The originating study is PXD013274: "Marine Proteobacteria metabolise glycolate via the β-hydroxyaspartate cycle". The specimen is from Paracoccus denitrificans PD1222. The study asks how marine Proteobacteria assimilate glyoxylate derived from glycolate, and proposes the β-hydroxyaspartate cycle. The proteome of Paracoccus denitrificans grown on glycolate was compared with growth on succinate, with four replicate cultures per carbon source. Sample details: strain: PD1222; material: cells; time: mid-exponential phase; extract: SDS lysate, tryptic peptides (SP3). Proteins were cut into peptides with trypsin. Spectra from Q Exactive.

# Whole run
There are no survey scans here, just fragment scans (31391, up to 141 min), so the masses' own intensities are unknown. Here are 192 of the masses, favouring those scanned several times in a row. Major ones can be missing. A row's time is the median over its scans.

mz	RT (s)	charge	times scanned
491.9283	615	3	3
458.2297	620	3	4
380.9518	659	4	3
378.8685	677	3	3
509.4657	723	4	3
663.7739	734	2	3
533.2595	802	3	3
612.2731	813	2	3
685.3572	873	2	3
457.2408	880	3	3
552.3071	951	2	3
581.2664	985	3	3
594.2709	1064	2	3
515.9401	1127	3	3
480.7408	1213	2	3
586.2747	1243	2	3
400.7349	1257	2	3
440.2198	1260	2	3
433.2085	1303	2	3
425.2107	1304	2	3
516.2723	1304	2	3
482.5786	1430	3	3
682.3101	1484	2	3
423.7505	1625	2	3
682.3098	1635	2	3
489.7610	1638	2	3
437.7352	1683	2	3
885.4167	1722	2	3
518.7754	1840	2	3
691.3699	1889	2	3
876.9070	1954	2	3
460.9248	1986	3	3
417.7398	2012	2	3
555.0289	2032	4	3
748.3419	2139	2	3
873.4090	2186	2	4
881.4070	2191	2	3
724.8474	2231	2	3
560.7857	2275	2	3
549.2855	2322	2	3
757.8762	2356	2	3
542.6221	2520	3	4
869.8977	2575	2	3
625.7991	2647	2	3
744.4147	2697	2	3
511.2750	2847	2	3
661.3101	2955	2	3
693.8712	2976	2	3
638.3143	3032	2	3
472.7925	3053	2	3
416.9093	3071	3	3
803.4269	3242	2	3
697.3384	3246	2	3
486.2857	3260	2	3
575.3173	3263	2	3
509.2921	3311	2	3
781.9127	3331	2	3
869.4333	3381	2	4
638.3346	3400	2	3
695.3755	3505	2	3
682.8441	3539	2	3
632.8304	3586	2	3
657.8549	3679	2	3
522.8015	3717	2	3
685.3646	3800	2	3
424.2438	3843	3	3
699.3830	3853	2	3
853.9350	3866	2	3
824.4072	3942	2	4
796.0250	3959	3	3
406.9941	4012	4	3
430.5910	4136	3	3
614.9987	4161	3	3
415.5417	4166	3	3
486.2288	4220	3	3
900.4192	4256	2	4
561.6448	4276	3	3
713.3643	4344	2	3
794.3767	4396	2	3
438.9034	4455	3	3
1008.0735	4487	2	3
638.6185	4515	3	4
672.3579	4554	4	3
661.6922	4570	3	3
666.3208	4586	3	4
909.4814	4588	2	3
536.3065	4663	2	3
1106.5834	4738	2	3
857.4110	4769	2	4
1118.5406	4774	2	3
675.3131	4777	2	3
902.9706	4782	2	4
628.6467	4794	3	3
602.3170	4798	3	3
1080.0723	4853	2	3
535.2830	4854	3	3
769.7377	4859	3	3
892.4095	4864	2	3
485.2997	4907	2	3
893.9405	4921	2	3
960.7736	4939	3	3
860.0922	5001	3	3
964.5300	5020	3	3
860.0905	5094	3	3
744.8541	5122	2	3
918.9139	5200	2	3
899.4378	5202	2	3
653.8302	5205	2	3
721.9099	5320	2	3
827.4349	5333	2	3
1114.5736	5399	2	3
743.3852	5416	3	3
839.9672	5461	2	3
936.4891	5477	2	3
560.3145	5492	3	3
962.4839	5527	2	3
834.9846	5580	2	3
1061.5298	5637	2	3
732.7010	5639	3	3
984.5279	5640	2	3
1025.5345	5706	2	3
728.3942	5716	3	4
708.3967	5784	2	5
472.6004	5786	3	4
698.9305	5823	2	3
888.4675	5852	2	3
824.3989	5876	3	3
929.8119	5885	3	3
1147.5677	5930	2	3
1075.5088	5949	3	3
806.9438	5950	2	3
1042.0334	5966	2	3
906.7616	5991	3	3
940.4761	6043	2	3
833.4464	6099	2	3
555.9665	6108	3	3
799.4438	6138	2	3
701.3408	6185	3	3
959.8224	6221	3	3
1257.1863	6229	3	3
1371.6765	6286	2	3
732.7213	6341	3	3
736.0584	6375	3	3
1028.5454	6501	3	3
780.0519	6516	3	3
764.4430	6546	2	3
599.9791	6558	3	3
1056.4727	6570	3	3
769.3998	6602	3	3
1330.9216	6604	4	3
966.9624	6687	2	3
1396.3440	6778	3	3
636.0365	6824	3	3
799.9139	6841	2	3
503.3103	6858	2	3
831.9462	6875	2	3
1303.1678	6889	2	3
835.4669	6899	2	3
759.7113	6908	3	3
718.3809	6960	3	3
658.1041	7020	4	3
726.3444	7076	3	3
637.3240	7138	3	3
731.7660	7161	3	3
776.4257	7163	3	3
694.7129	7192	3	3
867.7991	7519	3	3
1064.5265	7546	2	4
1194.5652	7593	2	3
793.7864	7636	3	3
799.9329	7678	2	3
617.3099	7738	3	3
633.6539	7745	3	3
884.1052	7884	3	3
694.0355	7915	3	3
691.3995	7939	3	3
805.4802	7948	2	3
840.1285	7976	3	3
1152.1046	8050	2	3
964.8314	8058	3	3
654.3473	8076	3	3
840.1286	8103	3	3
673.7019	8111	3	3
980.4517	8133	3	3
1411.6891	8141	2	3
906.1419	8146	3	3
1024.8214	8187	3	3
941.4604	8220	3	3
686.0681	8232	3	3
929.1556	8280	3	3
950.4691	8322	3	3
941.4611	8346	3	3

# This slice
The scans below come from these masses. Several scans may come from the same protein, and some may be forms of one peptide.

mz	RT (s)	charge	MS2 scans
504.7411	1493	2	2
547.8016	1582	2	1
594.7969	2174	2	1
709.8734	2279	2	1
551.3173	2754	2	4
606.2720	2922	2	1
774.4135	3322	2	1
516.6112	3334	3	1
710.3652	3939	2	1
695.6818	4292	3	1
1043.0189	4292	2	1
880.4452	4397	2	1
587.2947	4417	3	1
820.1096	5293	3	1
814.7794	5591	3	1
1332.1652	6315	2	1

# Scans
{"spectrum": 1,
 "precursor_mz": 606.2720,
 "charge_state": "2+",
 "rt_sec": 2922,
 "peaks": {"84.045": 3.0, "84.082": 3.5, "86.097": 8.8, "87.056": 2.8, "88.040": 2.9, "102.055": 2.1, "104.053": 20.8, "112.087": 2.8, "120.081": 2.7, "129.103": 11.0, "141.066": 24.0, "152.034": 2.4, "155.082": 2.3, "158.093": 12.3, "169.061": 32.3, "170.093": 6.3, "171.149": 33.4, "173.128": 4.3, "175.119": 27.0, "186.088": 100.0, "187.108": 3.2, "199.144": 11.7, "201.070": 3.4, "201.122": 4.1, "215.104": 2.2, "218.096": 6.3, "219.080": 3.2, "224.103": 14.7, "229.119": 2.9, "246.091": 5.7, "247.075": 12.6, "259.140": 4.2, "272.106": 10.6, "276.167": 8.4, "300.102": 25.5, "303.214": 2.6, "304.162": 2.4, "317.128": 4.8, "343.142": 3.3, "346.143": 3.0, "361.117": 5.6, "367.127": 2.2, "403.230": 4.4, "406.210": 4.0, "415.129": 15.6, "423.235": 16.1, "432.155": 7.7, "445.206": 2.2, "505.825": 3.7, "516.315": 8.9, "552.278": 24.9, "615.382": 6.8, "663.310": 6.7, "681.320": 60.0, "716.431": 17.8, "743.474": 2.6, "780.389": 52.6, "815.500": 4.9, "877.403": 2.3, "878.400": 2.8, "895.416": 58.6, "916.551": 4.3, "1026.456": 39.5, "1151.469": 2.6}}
Fragment annotation:
- b2, 186.088
- y5, 681.320
- y7, 895.416
- y6, 780.389
- y8, 1026.456
- b2-NH3, 169.061
- y1, 175.119
- b3-NH3, 300.102
- y4, 552.278
- Imm-M, 104.053
- y3, 423.235
- b4-NH3, 415.129
- internal MD, 247.075
- a2, 158.093
- y2, 276.167
- b4, 432.155
- y5-H2O, 663.310
- internal NM-CO, 218.096
- internal NM, 246.091
- internal NMD, 361.117
- b3, 317.128
- y2-NH3, 259.140
- internal VE-CO, 201.122
- y3-NH3, 406.210
- internal DV-CO, 187.108
- internal MD-CO, 219.080
- Imm-E-H2O, 84.045
- internal MDV, 346.143
- internal VE, 229.119
- Imm-D, 88.040
- Imm-N, 87.056
- Imm-R-NH3, 112.087
- Imm-F, 120.081
- y7-H2O, 877.403
- internal DV, 215.104
- Imm-E, 102.055
Putative IDs:
1. ANMDVEEFTR | very strong, 99%
Likely also present: VVSDKNEQTVTVLVER [z=3] - b2 199.144, y2 304.162, y3 403.230, y4 516.315, y5 615.382, y6 716.431, y7 815.500, y8 916.551

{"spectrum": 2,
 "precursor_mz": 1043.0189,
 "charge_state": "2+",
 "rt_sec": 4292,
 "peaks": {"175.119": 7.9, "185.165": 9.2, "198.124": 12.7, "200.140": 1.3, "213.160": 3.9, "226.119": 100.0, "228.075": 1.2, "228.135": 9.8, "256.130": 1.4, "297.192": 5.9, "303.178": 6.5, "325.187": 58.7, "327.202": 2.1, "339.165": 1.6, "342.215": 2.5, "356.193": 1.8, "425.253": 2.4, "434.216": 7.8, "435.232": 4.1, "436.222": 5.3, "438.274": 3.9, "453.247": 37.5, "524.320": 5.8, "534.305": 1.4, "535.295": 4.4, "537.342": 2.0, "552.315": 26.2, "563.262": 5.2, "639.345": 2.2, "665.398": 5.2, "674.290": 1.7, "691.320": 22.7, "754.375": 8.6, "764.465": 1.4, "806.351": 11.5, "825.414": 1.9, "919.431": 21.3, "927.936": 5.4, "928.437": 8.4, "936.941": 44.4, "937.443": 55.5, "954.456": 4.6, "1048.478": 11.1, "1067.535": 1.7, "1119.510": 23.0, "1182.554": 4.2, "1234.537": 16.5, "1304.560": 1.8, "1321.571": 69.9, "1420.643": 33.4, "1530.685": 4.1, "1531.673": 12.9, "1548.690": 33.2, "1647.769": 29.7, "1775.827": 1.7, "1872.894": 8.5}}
Fragment annotation:
- internal PQ, 226.119
- y11, 1321.571
- internal VPQ, 325.187
- y16^2+ isotope, 937.443
- y16^2+, 936.941
- internal PQVQ, 453.247
- y12, 1420.643
- y13, 1548.690
- y14, 1647.769
- internal PQVQV, 552.315
- y9, 1119.510
- y5, 691.320
- y7, 919.431
- y10, 1234.537
- y13-NH3, 1531.673
- internal PQ-CO, 198.124
- y6, 806.351
- y8, 1048.478
- internal QV, 228.135
- a2, 185.165
- y16, 1872.894
- y16-NH3^2+, 928.437
- y1, 175.119
- y3, 434.216
- y2, 303.178
- y16-H2O^2+, 927.936
- y4, 563.262
- b6, 665.398
- y13-H2O, 1530.685
- b4, 438.274
- b2, 213.160
- internal PQVQVS, 639.345
- internal VQV, 327.202
- b5, 537.342
- internal QVQ, 356.193
- y15, 1775.827
- y5-NH3, 674.290
- b7, 764.465
- internal QV-CO, 200.140
Putative IDs:
1. LVPQVQVSDAELDQEMQR | very strong, 99%

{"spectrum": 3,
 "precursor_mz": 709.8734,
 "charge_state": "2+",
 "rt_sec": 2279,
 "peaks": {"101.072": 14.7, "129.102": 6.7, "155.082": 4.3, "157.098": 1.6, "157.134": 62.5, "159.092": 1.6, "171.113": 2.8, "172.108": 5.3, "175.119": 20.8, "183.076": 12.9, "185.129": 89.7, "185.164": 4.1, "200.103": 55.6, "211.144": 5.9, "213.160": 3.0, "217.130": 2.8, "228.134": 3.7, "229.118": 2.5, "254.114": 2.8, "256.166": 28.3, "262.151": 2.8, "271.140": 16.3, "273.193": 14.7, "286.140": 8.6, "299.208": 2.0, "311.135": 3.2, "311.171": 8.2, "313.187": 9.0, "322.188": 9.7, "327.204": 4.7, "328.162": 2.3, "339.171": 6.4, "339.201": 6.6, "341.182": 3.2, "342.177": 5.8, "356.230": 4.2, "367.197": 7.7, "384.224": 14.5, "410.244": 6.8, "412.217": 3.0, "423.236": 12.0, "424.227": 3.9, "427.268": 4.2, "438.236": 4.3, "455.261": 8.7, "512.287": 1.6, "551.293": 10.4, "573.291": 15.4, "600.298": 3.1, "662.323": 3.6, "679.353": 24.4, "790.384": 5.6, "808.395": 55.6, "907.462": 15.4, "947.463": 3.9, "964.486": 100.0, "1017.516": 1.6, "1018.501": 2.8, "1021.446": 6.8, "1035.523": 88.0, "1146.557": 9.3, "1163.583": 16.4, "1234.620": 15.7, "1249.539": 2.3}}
Fragment annotation:
- y8, 964.486
- b2, 185.129
- y9, 1035.523
- a2, 157.134
- internal AQ, 200.103
- y6, 808.395
- b3, 256.166
- y5, 679.353
- y1, 175.119
- y10, 1163.583
- internal AQA, 271.140
- y11, 1234.620
- y10-H2O^2+, 573.291
- y7, 907.462
- Imm-Q, 101.072
- b4, 384.224
- y3, 423.236
- y4, 551.293
- y2, 322.188
- y10-NH3, 1146.557
- internal LAQ, 313.187
- b5, 455.261
- internal GVE, 286.140
- b4-NH3, 367.197
- internal GV-CO, 129.102
- y6-H2O, 790.384
- internal AQ-CO, 172.108
- b5-NH3, 438.236
- a4, 356.230
- a5, 427.268
- y8-NH3, 947.463
- internal AGV, 228.134
- y5-NH3, 662.323
- y9-NH3, 1018.501
- internal VE, 229.118
- internal AQAG, 328.162
- b6, 512.287
- y9-H2O, 1017.516
- internal GV, 157.098
Putative IDs:
1. ALAQAGVEQQTFR | very strong, 99%

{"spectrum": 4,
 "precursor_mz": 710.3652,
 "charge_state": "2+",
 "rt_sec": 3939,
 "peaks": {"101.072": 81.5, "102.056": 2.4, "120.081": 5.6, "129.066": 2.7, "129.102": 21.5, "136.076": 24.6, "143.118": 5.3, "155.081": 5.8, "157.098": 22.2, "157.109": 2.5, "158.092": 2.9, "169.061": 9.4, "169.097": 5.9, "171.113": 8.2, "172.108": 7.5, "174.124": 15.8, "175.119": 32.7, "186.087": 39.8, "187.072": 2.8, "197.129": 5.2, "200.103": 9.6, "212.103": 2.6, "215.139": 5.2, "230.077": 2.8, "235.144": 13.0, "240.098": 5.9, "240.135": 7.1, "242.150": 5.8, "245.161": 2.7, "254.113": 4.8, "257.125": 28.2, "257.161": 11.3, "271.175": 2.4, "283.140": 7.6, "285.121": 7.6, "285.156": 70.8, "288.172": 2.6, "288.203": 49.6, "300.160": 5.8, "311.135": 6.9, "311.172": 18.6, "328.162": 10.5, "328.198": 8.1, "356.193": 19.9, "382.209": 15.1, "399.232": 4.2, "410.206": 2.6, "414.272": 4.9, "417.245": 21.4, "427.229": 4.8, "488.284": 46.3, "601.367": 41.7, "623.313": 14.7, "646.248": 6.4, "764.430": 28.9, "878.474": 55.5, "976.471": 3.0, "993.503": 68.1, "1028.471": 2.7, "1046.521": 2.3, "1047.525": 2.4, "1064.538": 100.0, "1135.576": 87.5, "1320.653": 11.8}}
Fragment annotation:
- y9, 1064.538
- y10, 1135.576
- Imm-Q, 101.072
- b3, 285.156
- y8, 993.503
- y7, 878.474
- y2, 288.203
- y4, 488.284
- y5, 601.367
- internal GQ, 186.087
- y1, 175.119
- y6, 764.430
- internal GQA, 257.125
- Imm-Y, 136.076
- b2, 157.098
- a2, 129.102
- y3, 417.245
- b4, 356.193
- y11-H2O^2+, 623.313
- y12, 1320.653
- a3, 257.161
- internal GQAA, 328.162
- internal QA, 200.103
- a4, 328.198
- internal QA-CO, 172.108
- b5, 427.229
- y3-H2O, 399.232
- y8-NH3, 976.471
- y1-NH3, 158.092
- internal AD, 187.072
- internal DN, 230.077
- b5-NH3, 410.206
- y1-H2O, 157.109
- Imm-E, 102.056
- y2-NH3, 271.175
- y9-H2O isotope, 1047.525
- y9-H2O, 1046.521
Putative IDs:
1. VGQAADNYLAELR | very strong, 99%

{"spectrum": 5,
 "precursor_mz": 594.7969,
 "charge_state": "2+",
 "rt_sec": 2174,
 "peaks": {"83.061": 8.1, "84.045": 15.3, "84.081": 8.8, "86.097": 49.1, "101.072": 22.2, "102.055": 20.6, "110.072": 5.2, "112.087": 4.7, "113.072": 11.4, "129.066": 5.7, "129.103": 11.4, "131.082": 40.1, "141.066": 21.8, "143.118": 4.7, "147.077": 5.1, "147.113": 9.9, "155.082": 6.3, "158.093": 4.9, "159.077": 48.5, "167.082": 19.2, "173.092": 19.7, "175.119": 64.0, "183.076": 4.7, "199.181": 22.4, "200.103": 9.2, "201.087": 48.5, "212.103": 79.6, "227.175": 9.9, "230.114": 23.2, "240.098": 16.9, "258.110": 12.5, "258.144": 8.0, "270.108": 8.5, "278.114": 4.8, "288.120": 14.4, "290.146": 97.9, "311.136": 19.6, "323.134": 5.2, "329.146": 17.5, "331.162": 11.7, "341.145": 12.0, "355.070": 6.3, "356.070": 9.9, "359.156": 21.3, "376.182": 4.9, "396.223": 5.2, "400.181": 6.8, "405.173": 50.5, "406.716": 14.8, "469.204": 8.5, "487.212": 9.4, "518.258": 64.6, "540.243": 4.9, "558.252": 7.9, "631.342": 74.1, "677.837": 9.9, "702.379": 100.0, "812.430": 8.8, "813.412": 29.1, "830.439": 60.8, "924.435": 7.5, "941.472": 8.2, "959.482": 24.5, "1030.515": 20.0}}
Fragment annotation:
- y6, 702.379
- y2, 290.146
- b3-H2O, 212.103
- y5, 631.342
- y4, 518.258
- y1, 175.119
- y7, 830.439
- y3, 405.173
- Imm-L/I, 86.097
- b2, 159.077
- internal AE, 201.087
- a2, 131.082
- y7-NH3, 813.412
- y8, 959.482
- b3, 230.114
- internal LI-CO, 199.181
- Imm-Q, 101.072
- b2-H2O, 141.066
- b4, 359.156
- Imm-E, 102.055
- y9, 1030.515
- internal AE-CO, 173.092
- internal AEQ-H2O, 311.136
- internal AEQ, 329.146
- internal EQ-H2O, 240.098
- Imm-E-H2O, 84.045
- y7-H2O^2+, 406.716
- internal SAE, 288.120
- internal EQ, 258.110
- b4-H2O, 341.145
- a4, 331.162
- internal LI, 227.175
- b5, 487.212
- internal QA, 200.103
- y7-H2O, 812.430
- b5-H2O, 469.204
- internal SAE-H2O, 270.108
- y8-H2O, 941.472
- b6, 558.252
- internal AEQA, 400.181
- y1-NH3, 158.093
- b6-H2O, 540.243
- Imm-R-NH3, 112.087
- internal AE-H2O, 183.076
Putative IDs:
1. ASAEQALIDDR | very strong, 99%

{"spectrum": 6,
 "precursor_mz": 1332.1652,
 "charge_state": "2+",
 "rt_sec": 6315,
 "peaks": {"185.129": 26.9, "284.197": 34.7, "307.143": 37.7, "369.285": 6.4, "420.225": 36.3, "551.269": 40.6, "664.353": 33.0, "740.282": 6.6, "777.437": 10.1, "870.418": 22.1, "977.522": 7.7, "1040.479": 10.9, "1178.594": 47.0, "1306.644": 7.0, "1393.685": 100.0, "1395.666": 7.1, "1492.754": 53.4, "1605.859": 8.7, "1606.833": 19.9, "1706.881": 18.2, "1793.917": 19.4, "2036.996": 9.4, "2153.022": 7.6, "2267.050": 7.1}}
Fragment annotation:
- y13, 1393.685
- y14, 1492.754
- y11, 1178.594
- y4, 551.269
- y2, 307.143
- y3, 420.225
- b3, 284.197
- y5, 664.353
- b2, 185.129
- b8, 870.418
- y17, 1793.917
- y16, 1706.881
- b10-H2O, 1040.479
- y6, 777.437
- y19, 2036.996
- y8, 977.522
- y21, 2267.050
- y12, 1306.644
Putative IDs:
1. LAVLDDNESTIVSQGGSAEILMLC(+57.02)K | very strong, 99%

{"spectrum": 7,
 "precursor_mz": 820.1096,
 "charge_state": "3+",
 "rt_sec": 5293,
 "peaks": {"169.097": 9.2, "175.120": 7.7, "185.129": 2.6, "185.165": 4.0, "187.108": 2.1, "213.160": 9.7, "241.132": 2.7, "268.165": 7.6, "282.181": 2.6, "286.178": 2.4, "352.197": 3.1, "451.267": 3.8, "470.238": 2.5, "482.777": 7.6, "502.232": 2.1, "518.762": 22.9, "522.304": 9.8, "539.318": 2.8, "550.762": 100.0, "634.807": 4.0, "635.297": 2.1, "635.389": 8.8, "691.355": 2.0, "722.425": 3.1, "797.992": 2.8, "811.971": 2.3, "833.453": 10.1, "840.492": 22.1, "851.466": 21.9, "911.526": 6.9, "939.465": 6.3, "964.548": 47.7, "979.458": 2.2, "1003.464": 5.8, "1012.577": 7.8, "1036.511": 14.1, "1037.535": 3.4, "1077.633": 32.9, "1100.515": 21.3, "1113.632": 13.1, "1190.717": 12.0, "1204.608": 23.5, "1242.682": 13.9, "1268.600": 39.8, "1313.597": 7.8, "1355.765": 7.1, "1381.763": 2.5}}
Fragment annotation:
- y10^2+, 550.762
- b9, 964.548
- y12, 1268.600
- b10, 1077.633
- y12-CH4SO, 1204.608
- y10-CH4SO^2+, 518.762
- b8, 851.466
- y10, 1100.515
- b11, 1190.717
- b8-H2O, 833.453
- b5, 522.304
- internal PA, 169.097
- b6, 635.389
- y1, 175.120
- b9^2+, 482.777
- y9-CH4SO, 939.465
- y9, 1003.464
- y12^2+, 634.807
- b4, 451.267
- b3, 352.197
- b7, 722.425
- b10^2+, 539.318
- internal IPA, 282.181
- internal AL, 185.129
- y9-CH4SO^2+, 470.238
- y9^2+, 502.232
- y13^2+, 691.355
Putative IDs:
1. ITHVALSELIIPAPPGQEAQAM(+15.99)R | very strong, 98%
Likely also present: VSVLETTAPQVLLDR [z=2] - b2 187.108, b3 286.178, y7 840.492, y8 911.526, y9 1012.577, y10 1113.632

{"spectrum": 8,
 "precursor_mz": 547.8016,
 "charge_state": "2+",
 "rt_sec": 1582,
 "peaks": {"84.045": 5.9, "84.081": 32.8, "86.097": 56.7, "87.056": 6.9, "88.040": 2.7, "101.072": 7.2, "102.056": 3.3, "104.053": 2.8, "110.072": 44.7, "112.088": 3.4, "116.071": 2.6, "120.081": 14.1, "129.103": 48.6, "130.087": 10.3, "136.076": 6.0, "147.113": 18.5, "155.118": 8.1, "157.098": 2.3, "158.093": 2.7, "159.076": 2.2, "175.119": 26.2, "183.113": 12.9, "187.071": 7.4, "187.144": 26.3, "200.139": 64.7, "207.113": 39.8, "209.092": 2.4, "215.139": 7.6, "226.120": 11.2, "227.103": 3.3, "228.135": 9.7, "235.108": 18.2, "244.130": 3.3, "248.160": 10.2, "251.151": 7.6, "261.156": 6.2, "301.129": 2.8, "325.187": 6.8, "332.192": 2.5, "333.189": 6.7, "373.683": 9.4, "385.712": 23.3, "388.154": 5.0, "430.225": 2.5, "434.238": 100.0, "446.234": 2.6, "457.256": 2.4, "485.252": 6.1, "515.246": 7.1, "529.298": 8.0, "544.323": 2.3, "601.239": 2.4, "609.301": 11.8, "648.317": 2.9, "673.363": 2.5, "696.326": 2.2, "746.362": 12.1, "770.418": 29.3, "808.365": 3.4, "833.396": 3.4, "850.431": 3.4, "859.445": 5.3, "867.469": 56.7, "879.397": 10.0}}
Fragment annotation:
- y7^2+, 434.238
- a2, 200.139
- Imm-L/I, 86.097
- y7, 867.469
- y6, 770.418
- y1, 175.119
- y6^2+, 385.712
- b2, 228.135
- Imm-Q, 101.072
- a1, 87.056
- b3, 325.187
- Imm-E-H2O, 84.045
- Imm-R-NH3, 112.088
- internal PE, 227.103
- Imm-E, 102.056
- y1-NH3, 158.093
- y5, 673.363
- internal PE-H2O, 209.092
- y4, 544.323
Putative IDs:
1. NLPPEQIQR | very strong, 99%
Likely also present: SFLHYNANK [z=2] - y1 147.113, b2 235.108, y2 261.156, y3 332.192, y4 446.234, b4 485.252, y5 609.301, b5 648.317, y6 746.362, b7 833.396, y7 859.445

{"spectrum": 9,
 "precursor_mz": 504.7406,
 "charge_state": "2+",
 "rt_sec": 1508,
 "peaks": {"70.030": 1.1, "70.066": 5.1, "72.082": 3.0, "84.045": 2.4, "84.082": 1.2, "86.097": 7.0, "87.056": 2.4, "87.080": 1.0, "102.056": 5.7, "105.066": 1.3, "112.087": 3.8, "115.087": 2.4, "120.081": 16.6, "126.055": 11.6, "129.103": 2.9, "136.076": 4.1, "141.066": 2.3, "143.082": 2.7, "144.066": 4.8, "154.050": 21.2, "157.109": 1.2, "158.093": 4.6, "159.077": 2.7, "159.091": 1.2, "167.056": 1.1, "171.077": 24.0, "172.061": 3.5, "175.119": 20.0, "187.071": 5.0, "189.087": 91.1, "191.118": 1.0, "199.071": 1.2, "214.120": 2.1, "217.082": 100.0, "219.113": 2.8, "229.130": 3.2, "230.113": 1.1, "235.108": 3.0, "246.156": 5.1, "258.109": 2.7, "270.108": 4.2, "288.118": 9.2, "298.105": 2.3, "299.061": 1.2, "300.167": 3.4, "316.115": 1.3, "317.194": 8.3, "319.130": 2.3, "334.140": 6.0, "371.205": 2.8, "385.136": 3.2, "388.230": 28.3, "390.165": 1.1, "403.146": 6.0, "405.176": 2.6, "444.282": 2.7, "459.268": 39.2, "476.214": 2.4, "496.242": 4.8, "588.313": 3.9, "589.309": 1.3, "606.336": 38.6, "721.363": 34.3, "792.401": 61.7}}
Fragment annotation:
- b2, 217.082
- a2, 189.087
- y8, 792.401
- y5, 459.268
- y6, 606.336
- y7, 721.363
- y4, 388.230
- y1, 175.119
- Imm-F, 120.081
- b3, 288.118
- y3, 317.194
- internal ADF, 334.140
- b4, 403.146
- Imm-E, 102.056
- y2, 246.156
- internal AD, 187.071
- y1-NH3, 158.093
- b3-H2O, 270.108
- Imm-R-NH3, 112.087
- y3-NH3, 300.167
- b4-H2O, 385.136
- y2-NH3, 229.130
- y4-NH3, 371.205
- internal FA, 219.113
- internal AD-CO, 159.077
- internal AA, 143.082
- internal ADFA, 405.176
- internal AA-CO, 115.087
- Imm-E-H2O, 84.045
- internal EAD-H2O, 298.105
- internal AAA, 214.120
- y6-NH3, 589.309
- internal EAD, 316.115
- y1-H2O, 157.109
- b2-H2O, 199.071
- internal FA-CO, 191.118
Putative IDs:
1. SEADFAAAAR | very strong, 99%

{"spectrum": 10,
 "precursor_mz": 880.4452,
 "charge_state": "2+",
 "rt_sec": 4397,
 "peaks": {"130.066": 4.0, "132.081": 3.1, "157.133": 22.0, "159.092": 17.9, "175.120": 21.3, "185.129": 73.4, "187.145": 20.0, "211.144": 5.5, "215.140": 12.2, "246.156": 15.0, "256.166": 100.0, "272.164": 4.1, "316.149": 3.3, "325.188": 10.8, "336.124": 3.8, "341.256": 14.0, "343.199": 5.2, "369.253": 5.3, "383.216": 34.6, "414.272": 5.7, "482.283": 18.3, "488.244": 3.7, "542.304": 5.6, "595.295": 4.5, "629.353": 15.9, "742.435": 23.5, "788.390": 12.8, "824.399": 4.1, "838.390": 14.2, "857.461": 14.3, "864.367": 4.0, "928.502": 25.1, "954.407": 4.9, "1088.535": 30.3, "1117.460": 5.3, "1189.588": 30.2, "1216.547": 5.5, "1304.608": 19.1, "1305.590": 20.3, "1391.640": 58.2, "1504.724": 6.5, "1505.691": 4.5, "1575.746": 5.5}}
Fragment annotation:
- b3, 256.166
- b2, 185.129
- y12, 1391.640
- y3, 383.216
- y9, 1088.535
- y10, 1189.588
- y8, 928.502
- y6, 742.435
- a2, 157.133
- y1, 175.120
- y11, 1304.608
- y4, 482.283
- y5, 629.353
- y2, 246.156
- y7, 857.461
- a4, 341.256
- y14^2+, 788.390
- y13, 1504.724
- y14, 1575.746
- b4, 369.253
- internal AALS, 343.199
- y10^2+, 595.295
- internal LSD, 316.149
Putative IDs:
1. IAALSDTC(+57.02)ADLFVHAR | very strong, 99%

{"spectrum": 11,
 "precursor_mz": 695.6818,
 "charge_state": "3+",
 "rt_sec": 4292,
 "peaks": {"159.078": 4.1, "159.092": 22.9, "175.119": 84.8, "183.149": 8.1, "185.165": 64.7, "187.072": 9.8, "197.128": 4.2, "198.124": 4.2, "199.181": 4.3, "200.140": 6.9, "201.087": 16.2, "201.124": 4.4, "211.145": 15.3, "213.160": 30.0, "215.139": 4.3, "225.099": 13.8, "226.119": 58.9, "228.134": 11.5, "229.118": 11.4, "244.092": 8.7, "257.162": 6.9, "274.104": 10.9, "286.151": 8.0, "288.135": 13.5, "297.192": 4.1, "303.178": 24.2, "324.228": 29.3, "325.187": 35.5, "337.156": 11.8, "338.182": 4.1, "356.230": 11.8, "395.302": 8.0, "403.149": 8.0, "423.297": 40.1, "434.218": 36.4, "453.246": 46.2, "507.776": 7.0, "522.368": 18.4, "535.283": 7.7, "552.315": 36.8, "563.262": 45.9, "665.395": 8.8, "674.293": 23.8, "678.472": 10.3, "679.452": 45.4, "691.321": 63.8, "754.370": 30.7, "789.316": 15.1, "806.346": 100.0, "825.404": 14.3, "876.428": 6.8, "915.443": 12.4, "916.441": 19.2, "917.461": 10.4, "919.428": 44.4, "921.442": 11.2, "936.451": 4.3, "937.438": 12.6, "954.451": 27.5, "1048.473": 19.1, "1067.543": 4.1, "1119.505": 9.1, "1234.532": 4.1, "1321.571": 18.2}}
The same neutral mass as scan 2, in a different charge state and at about the same time. Shared peaks include scan 2's y4, y5, y6, y7, y8, y9, y10 and y11.
Fragment annotation:
- y6, 806.346
- y1, 175.119
- a2, 185.165
- y5, 691.321
- internal PQ, 226.119
- internal PQVQ, 453.246
- y4, 563.262
- y7, 919.428
- internal PQVQV, 552.315
- y3, 434.218
- internal VPQ, 325.187
- b2, 213.160
- y2, 303.178
- y5-NH3, 674.293
- y8, 1048.473
- y11, 1321.571
- internal AE, 201.087
- y6-NH3, 789.316
- y5-H2O^2+, 337.156
- internal QV, 228.134
- internal LD, 229.118
- internal SDA, 274.104
- internal DA, 187.072
- y9, 1119.505
- b6, 665.395
- internal DQ, 244.092
- internal SDAE, 403.149
- y2-NH3, 286.151
- internal QV-CO, 200.140
- internal LD-CO, 201.124
- internal PQ-CO, 198.124
- internal VP, 197.128
- y10, 1234.532
- internal DA-CO, 159.078
Putative IDs:
1. LVPQVQVSDAELDQEMQR | very strong, 99%

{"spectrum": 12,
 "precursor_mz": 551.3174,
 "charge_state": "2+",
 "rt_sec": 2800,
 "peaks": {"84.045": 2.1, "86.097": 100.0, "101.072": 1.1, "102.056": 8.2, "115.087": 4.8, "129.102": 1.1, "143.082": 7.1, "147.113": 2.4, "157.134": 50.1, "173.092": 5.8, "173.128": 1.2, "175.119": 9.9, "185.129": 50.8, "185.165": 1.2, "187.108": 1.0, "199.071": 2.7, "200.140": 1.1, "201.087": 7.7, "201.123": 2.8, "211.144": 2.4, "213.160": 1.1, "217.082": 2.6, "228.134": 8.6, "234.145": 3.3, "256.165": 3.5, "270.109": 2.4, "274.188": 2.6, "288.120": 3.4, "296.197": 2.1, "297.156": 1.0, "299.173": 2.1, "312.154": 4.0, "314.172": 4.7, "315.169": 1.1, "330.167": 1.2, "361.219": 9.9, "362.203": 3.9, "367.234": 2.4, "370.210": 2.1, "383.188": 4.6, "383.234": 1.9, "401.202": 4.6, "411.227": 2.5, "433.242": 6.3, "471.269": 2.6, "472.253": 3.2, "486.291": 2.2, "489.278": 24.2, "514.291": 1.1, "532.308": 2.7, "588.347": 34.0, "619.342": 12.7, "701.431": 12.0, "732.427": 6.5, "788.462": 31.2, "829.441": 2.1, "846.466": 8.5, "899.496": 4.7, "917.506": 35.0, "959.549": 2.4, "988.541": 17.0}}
Fragment annotation:
- Imm-L/I, 86.097
- b2, 185.129
- a2, 157.134
- y8, 917.506
- y5, 588.347
- y7, 788.462
- y4, 489.278
- y9, 988.541
- y6, 701.431
- y1, 175.119
- y3, 361.219
- internal VQ, 228.134
- Imm-E, 102.056
- internal AE, 201.087
- internal AE-CO, 173.092
- b3, 314.172
- y8-H2O, 899.496
- b4-H2O, 383.188
- b4, 401.202
- internal ESL-H2O, 312.154
- internal AES, 288.120
- y4-NH3, 472.253
- internal SL, 201.123
- internal ES-H2O, 199.071
- internal ES, 217.082
- y4-H2O, 471.269
- y2, 274.188
- internal AES-H2O, 270.109
- a5, 486.291
- Imm-E-H2O, 84.045
- internal LV-CO, 185.165
- internal ESL, 330.167
- internal SL-CO, 173.128
- internal VQ-CO, 200.140
- internal LV, 213.160
- Imm-Q, 101.072
- internal VQS, 315.169
- b5, 514.291
- internal VQS-H2O, 297.156
- internal SV, 187.108
Putative IDs:
1. LAESLVQSVR | very strong, 99%
Likely also present: AALNLSVAGASK [z=2] - b2 143.082, y1 147.113, y2 234.145, b3 256.165, y4 362.203, b4 370.210, y5 433.242, y6 532.308, y7 619.342, y8 732.427, y9 846.466, y10 959.549

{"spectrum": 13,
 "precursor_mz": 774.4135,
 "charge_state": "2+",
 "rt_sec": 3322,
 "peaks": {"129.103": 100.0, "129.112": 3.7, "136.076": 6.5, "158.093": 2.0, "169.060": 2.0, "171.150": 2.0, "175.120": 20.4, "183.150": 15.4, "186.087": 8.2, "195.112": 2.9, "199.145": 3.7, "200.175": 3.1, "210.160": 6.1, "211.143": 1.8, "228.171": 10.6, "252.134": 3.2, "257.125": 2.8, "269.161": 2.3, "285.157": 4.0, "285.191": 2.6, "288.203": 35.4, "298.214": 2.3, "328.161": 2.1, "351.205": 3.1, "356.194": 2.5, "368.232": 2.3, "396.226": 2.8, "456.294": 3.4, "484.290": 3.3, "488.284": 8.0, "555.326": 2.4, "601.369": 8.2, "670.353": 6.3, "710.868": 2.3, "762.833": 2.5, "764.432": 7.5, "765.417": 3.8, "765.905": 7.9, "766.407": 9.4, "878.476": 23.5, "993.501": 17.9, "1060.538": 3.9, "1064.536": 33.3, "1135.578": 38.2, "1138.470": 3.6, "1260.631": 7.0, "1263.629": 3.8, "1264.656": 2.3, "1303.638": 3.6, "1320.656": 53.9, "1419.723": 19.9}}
Relative to scan 4, this peptide measures about 128.10 Da heavier. The peaks in common include scan 4's y4, y5, y6, y7, y8, y9, y10 and y12. Shifted by that mass: that scan's b2 to 285.191 (b3 here), b4 to 484.290 (b5 here), b5 to 555.326 (b6 here).
Fragment annotation:
- y12, 1320.656
- y10, 1135.578
- y2, 288.203
- y9, 1064.536
- y7, 878.476
- y1, 175.120
- y13, 1419.723
- y8, 993.501
- b2, 228.171
- prec-NH3^2+ isotope, 766.407
- y5, 601.369
- internal GQ, 186.087
- y4, 488.284
- prec-NH3^2+, 765.905
- y6, 764.432
- b12, 1260.631
- Imm-Y, 136.076
- b7, 670.353
- b2-H2O, 210.160
- internal VGQ, 285.157
- b10, 1060.538
- prec-H2O^2+, 765.417
- y11, 1263.629
- Imm-R, 129.112
- y12-NH3, 1303.638
- a5, 456.294
- b5, 484.290
- a2, 200.175
- b4-NH3, 396.226
- internal GQA, 257.125
- b3, 285.191
- internal VGQA, 356.194
- b6, 555.326
- internal GQAA, 328.161
- y1-NH3, 158.093
- b2-NH3, 211.143
Putative IDs:
1. KVGQAADNYLAELR | very strong, 99%

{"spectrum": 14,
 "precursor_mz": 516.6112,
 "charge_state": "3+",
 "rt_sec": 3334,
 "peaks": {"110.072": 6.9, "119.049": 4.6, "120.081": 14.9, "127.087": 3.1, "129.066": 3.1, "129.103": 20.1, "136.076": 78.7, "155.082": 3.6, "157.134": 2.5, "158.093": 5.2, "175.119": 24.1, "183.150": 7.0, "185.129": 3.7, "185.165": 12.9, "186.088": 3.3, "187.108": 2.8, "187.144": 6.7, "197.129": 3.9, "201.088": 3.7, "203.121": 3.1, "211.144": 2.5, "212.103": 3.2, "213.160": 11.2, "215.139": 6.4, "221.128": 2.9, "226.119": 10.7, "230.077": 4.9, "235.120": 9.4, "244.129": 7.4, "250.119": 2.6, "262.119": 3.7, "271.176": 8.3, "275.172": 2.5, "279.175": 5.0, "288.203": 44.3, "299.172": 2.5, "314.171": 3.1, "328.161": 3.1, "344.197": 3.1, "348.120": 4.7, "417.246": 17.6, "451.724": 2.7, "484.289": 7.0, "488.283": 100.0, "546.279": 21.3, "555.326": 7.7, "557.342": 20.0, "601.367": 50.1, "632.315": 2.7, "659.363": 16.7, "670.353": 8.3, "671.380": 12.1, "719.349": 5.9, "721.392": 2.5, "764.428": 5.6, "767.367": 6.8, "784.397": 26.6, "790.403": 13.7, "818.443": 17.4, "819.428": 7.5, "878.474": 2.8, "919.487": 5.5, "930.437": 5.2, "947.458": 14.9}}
The same neutral mass as scan 13, in a different charge state and at about the same time. Recurring here: that scan's b6, b7, y1, y2, y4, y5, y6 and y7.
Fragment annotation:
- y4, 488.283
- Imm-Y, 136.076
- y5, 601.367
- y2, 288.203
- b8, 784.397
- y1, 175.119
- y3, 417.246
- b9, 947.458
- y2-NH3, 271.176
- b7, 670.353
- b6, 555.326
- b5, 484.289
- b8-NH3, 767.367
- y6, 764.428
- y1-NH3, 158.093
- b9-NH3, 930.437
- internal DN, 230.077
- internal LA, 185.129
- internal AE, 201.088
- internal GQ, 186.088
- internal GQAA, 328.161
- internal LAE, 314.171
- y7, 878.474
- y11^2+, 632.315
- internal LA-CO, 157.134
- b2-NH3, 211.144
Putative IDs:
1. KVGQAADNYLAELR | very strong, 99%

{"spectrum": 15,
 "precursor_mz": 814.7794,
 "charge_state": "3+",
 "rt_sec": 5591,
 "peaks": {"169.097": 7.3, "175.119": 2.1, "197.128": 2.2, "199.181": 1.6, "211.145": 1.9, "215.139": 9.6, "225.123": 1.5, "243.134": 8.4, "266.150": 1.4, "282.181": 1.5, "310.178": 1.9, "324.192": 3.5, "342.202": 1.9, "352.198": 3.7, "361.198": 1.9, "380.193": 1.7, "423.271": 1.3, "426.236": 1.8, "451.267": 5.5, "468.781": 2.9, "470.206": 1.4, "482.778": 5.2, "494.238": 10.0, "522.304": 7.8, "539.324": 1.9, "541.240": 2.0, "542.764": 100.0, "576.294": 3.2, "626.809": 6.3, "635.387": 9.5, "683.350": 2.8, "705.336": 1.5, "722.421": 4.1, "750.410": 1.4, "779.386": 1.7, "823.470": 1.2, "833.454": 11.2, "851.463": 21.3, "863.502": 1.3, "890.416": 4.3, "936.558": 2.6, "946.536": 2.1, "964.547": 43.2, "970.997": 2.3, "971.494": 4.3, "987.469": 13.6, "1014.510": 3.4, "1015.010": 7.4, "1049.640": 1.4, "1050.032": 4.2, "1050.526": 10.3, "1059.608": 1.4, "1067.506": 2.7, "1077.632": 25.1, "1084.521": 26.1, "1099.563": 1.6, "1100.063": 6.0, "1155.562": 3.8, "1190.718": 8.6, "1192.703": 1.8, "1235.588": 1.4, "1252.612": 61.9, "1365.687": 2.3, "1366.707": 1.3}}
Against scan 7, this peptide measures about 15.99 Da lighter. The peaks in common include scan 7's b7, b8, b9, b9^2+, b10, b10^2+, b11 and y1. Moved by the same mass, divided by the ion's charge: that scan's y9 to 987.469, y9^2+ to 494.238, y10 to 1084.521, y10^2+ to 542.764, y12 to 1252.612.
Fragment annotation:
- y10^2+, 542.764
- y12, 1252.612
- b9, 964.547
- y10, 1084.521
- b10, 1077.632
- b8, 851.463
- y9, 987.469
- b8-H2O, 833.454
- y9^2+, 494.238
- b2, 215.139
- b6, 635.387
- b11, 1190.718
- internal EL, 243.134
- b5, 522.304
- internal PA, 169.097
- y12^2+, 626.809
- b4, 451.267
- b9^2+, 482.778
- y8, 890.416
- b7, 722.421
- y11, 1155.562
- b3, 352.198
- y5, 576.294
- y13^2+, 683.350
- a9, 936.558
- y13, 1365.687
- b2-H2O, 197.128
- y1, 175.119
- b9-H2O, 946.536
- b10^2+, 539.324
- internal IP, 211.145
- b8^2+, 426.236
- internal PPGQ, 380.193
- internal IPA, 282.181
- y6, 705.336
- internal EL-H2O, 225.123
- a10, 1049.640
- internal PAP, 266.150
- y12-NH3, 1235.588
- a4, 423.271
- a8, 823.470
Putative IDs:
1. ITHVALSELIIPAPPGQEAQAMR | very strong, 99%

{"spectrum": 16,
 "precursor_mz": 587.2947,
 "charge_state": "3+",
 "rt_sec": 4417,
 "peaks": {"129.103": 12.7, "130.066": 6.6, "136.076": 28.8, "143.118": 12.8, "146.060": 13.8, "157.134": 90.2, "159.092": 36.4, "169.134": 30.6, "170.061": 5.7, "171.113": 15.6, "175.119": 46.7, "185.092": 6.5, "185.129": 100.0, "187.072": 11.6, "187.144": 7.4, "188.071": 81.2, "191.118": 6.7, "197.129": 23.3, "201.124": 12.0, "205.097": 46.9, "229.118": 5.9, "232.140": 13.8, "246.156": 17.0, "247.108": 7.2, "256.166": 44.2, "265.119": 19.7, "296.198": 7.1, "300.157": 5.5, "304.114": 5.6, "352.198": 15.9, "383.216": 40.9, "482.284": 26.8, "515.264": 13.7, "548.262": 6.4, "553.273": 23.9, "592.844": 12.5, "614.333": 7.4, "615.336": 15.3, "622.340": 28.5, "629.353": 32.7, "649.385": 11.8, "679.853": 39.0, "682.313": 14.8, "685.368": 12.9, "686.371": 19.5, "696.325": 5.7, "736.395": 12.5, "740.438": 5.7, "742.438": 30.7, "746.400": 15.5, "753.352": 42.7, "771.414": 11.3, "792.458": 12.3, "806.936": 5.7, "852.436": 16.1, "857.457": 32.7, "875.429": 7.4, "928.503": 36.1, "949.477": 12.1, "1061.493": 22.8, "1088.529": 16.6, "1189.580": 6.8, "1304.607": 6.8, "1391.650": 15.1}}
The same neutral mass as scan 10, in a different charge state and at about the same time. The peaks in common include that scan's y5, y6, y7, y8, y9, y10, y11 and y12.
Fragment annotation:
- b2, 185.129
- a2, 157.134
- y1, 175.119
- b3, 256.166
- y3, 383.216
- y8, 928.503
- y7, 857.457
- y5, 629.353
- y6, 742.438
- y4, 482.284
- y2, 246.156
- y9, 1088.529
- y12, 1391.650
- internal LS, 201.124
- internal AD, 187.072
- y11, 1304.607
- y10, 1189.580
- internal DL, 229.118
- y12^2+, 696.325
- internal SDT, 304.114
- internal ADL, 300.157
Putative IDs:
1. IAALSDTC(+57.02)ADLFVHAR | strong, 90%

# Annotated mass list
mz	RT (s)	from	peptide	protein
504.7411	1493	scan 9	SEADFAAAAR	Parvulin-like PPIase (A1B0G6)
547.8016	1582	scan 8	NLPPEQIQR	Parvulin-like PPIase (A1B0G6)
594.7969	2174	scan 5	ASAEQALIDDR	Parvulin-like PPIase (A1B0G6)
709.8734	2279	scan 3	ALAQAGVEQQTFR	Parvulin-like PPIase (A1B0G6)
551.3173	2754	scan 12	LAESLVQSVR	Parvulin-like PPIase (A1B0G6)
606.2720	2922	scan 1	ANMDVEEFTR	Parvulin-like PPIase (A1B0G6)
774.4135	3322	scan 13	KVGQAADNYLAELR	Parvulin-like PPIase (A1B0G6)
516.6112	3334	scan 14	KVGQAADNYLAELR	Parvulin-like PPIase (A1B0G6)
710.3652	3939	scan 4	VGQAADNYLAELR	Parvulin-like PPIase (A1B0G6)
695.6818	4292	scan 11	LVPQVQVSDAELDQEMQR	Parvulin-like PPIase (A1B0G6)
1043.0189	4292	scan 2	LVPQVQVSDAELDQEMQR	Parvulin-like PPIase (A1B0G6)
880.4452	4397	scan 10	IAALSDTC(+57.02)ADLFVHAR	Parvulin-like PPIase (A1B0G6)
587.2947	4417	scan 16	IAALSDTC(+57.02)ADLFVHAR	Parvulin-like PPIase (A1B0G6)
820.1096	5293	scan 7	ITHVALSELIIPAPPGQEAQAM(+15.99)R	Parvulin-like PPIase (A1B0G6)
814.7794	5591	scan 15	ITHVALSELIIPAPPGQEAQAMR	Parvulin-like PPIase (A1B0G6)
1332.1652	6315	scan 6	LAVLDDNESTIVSQGGSAEILMLC(+57.02)K	Parvulin-like PPIase (A1B0G6)

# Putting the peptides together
- Scans 1, 2, 3, 4, 5, 6, 7, 8, 9, 10, 11, 12, 13, 14, 15 and 16: 12 peptides of Parvulin-like PPIase (Pden_0899, A1B0G6). These scans cover residues 63-73, 102-124, 141-158, 165-207, 292-316, 332-356 and 402-415 of its 423 residues.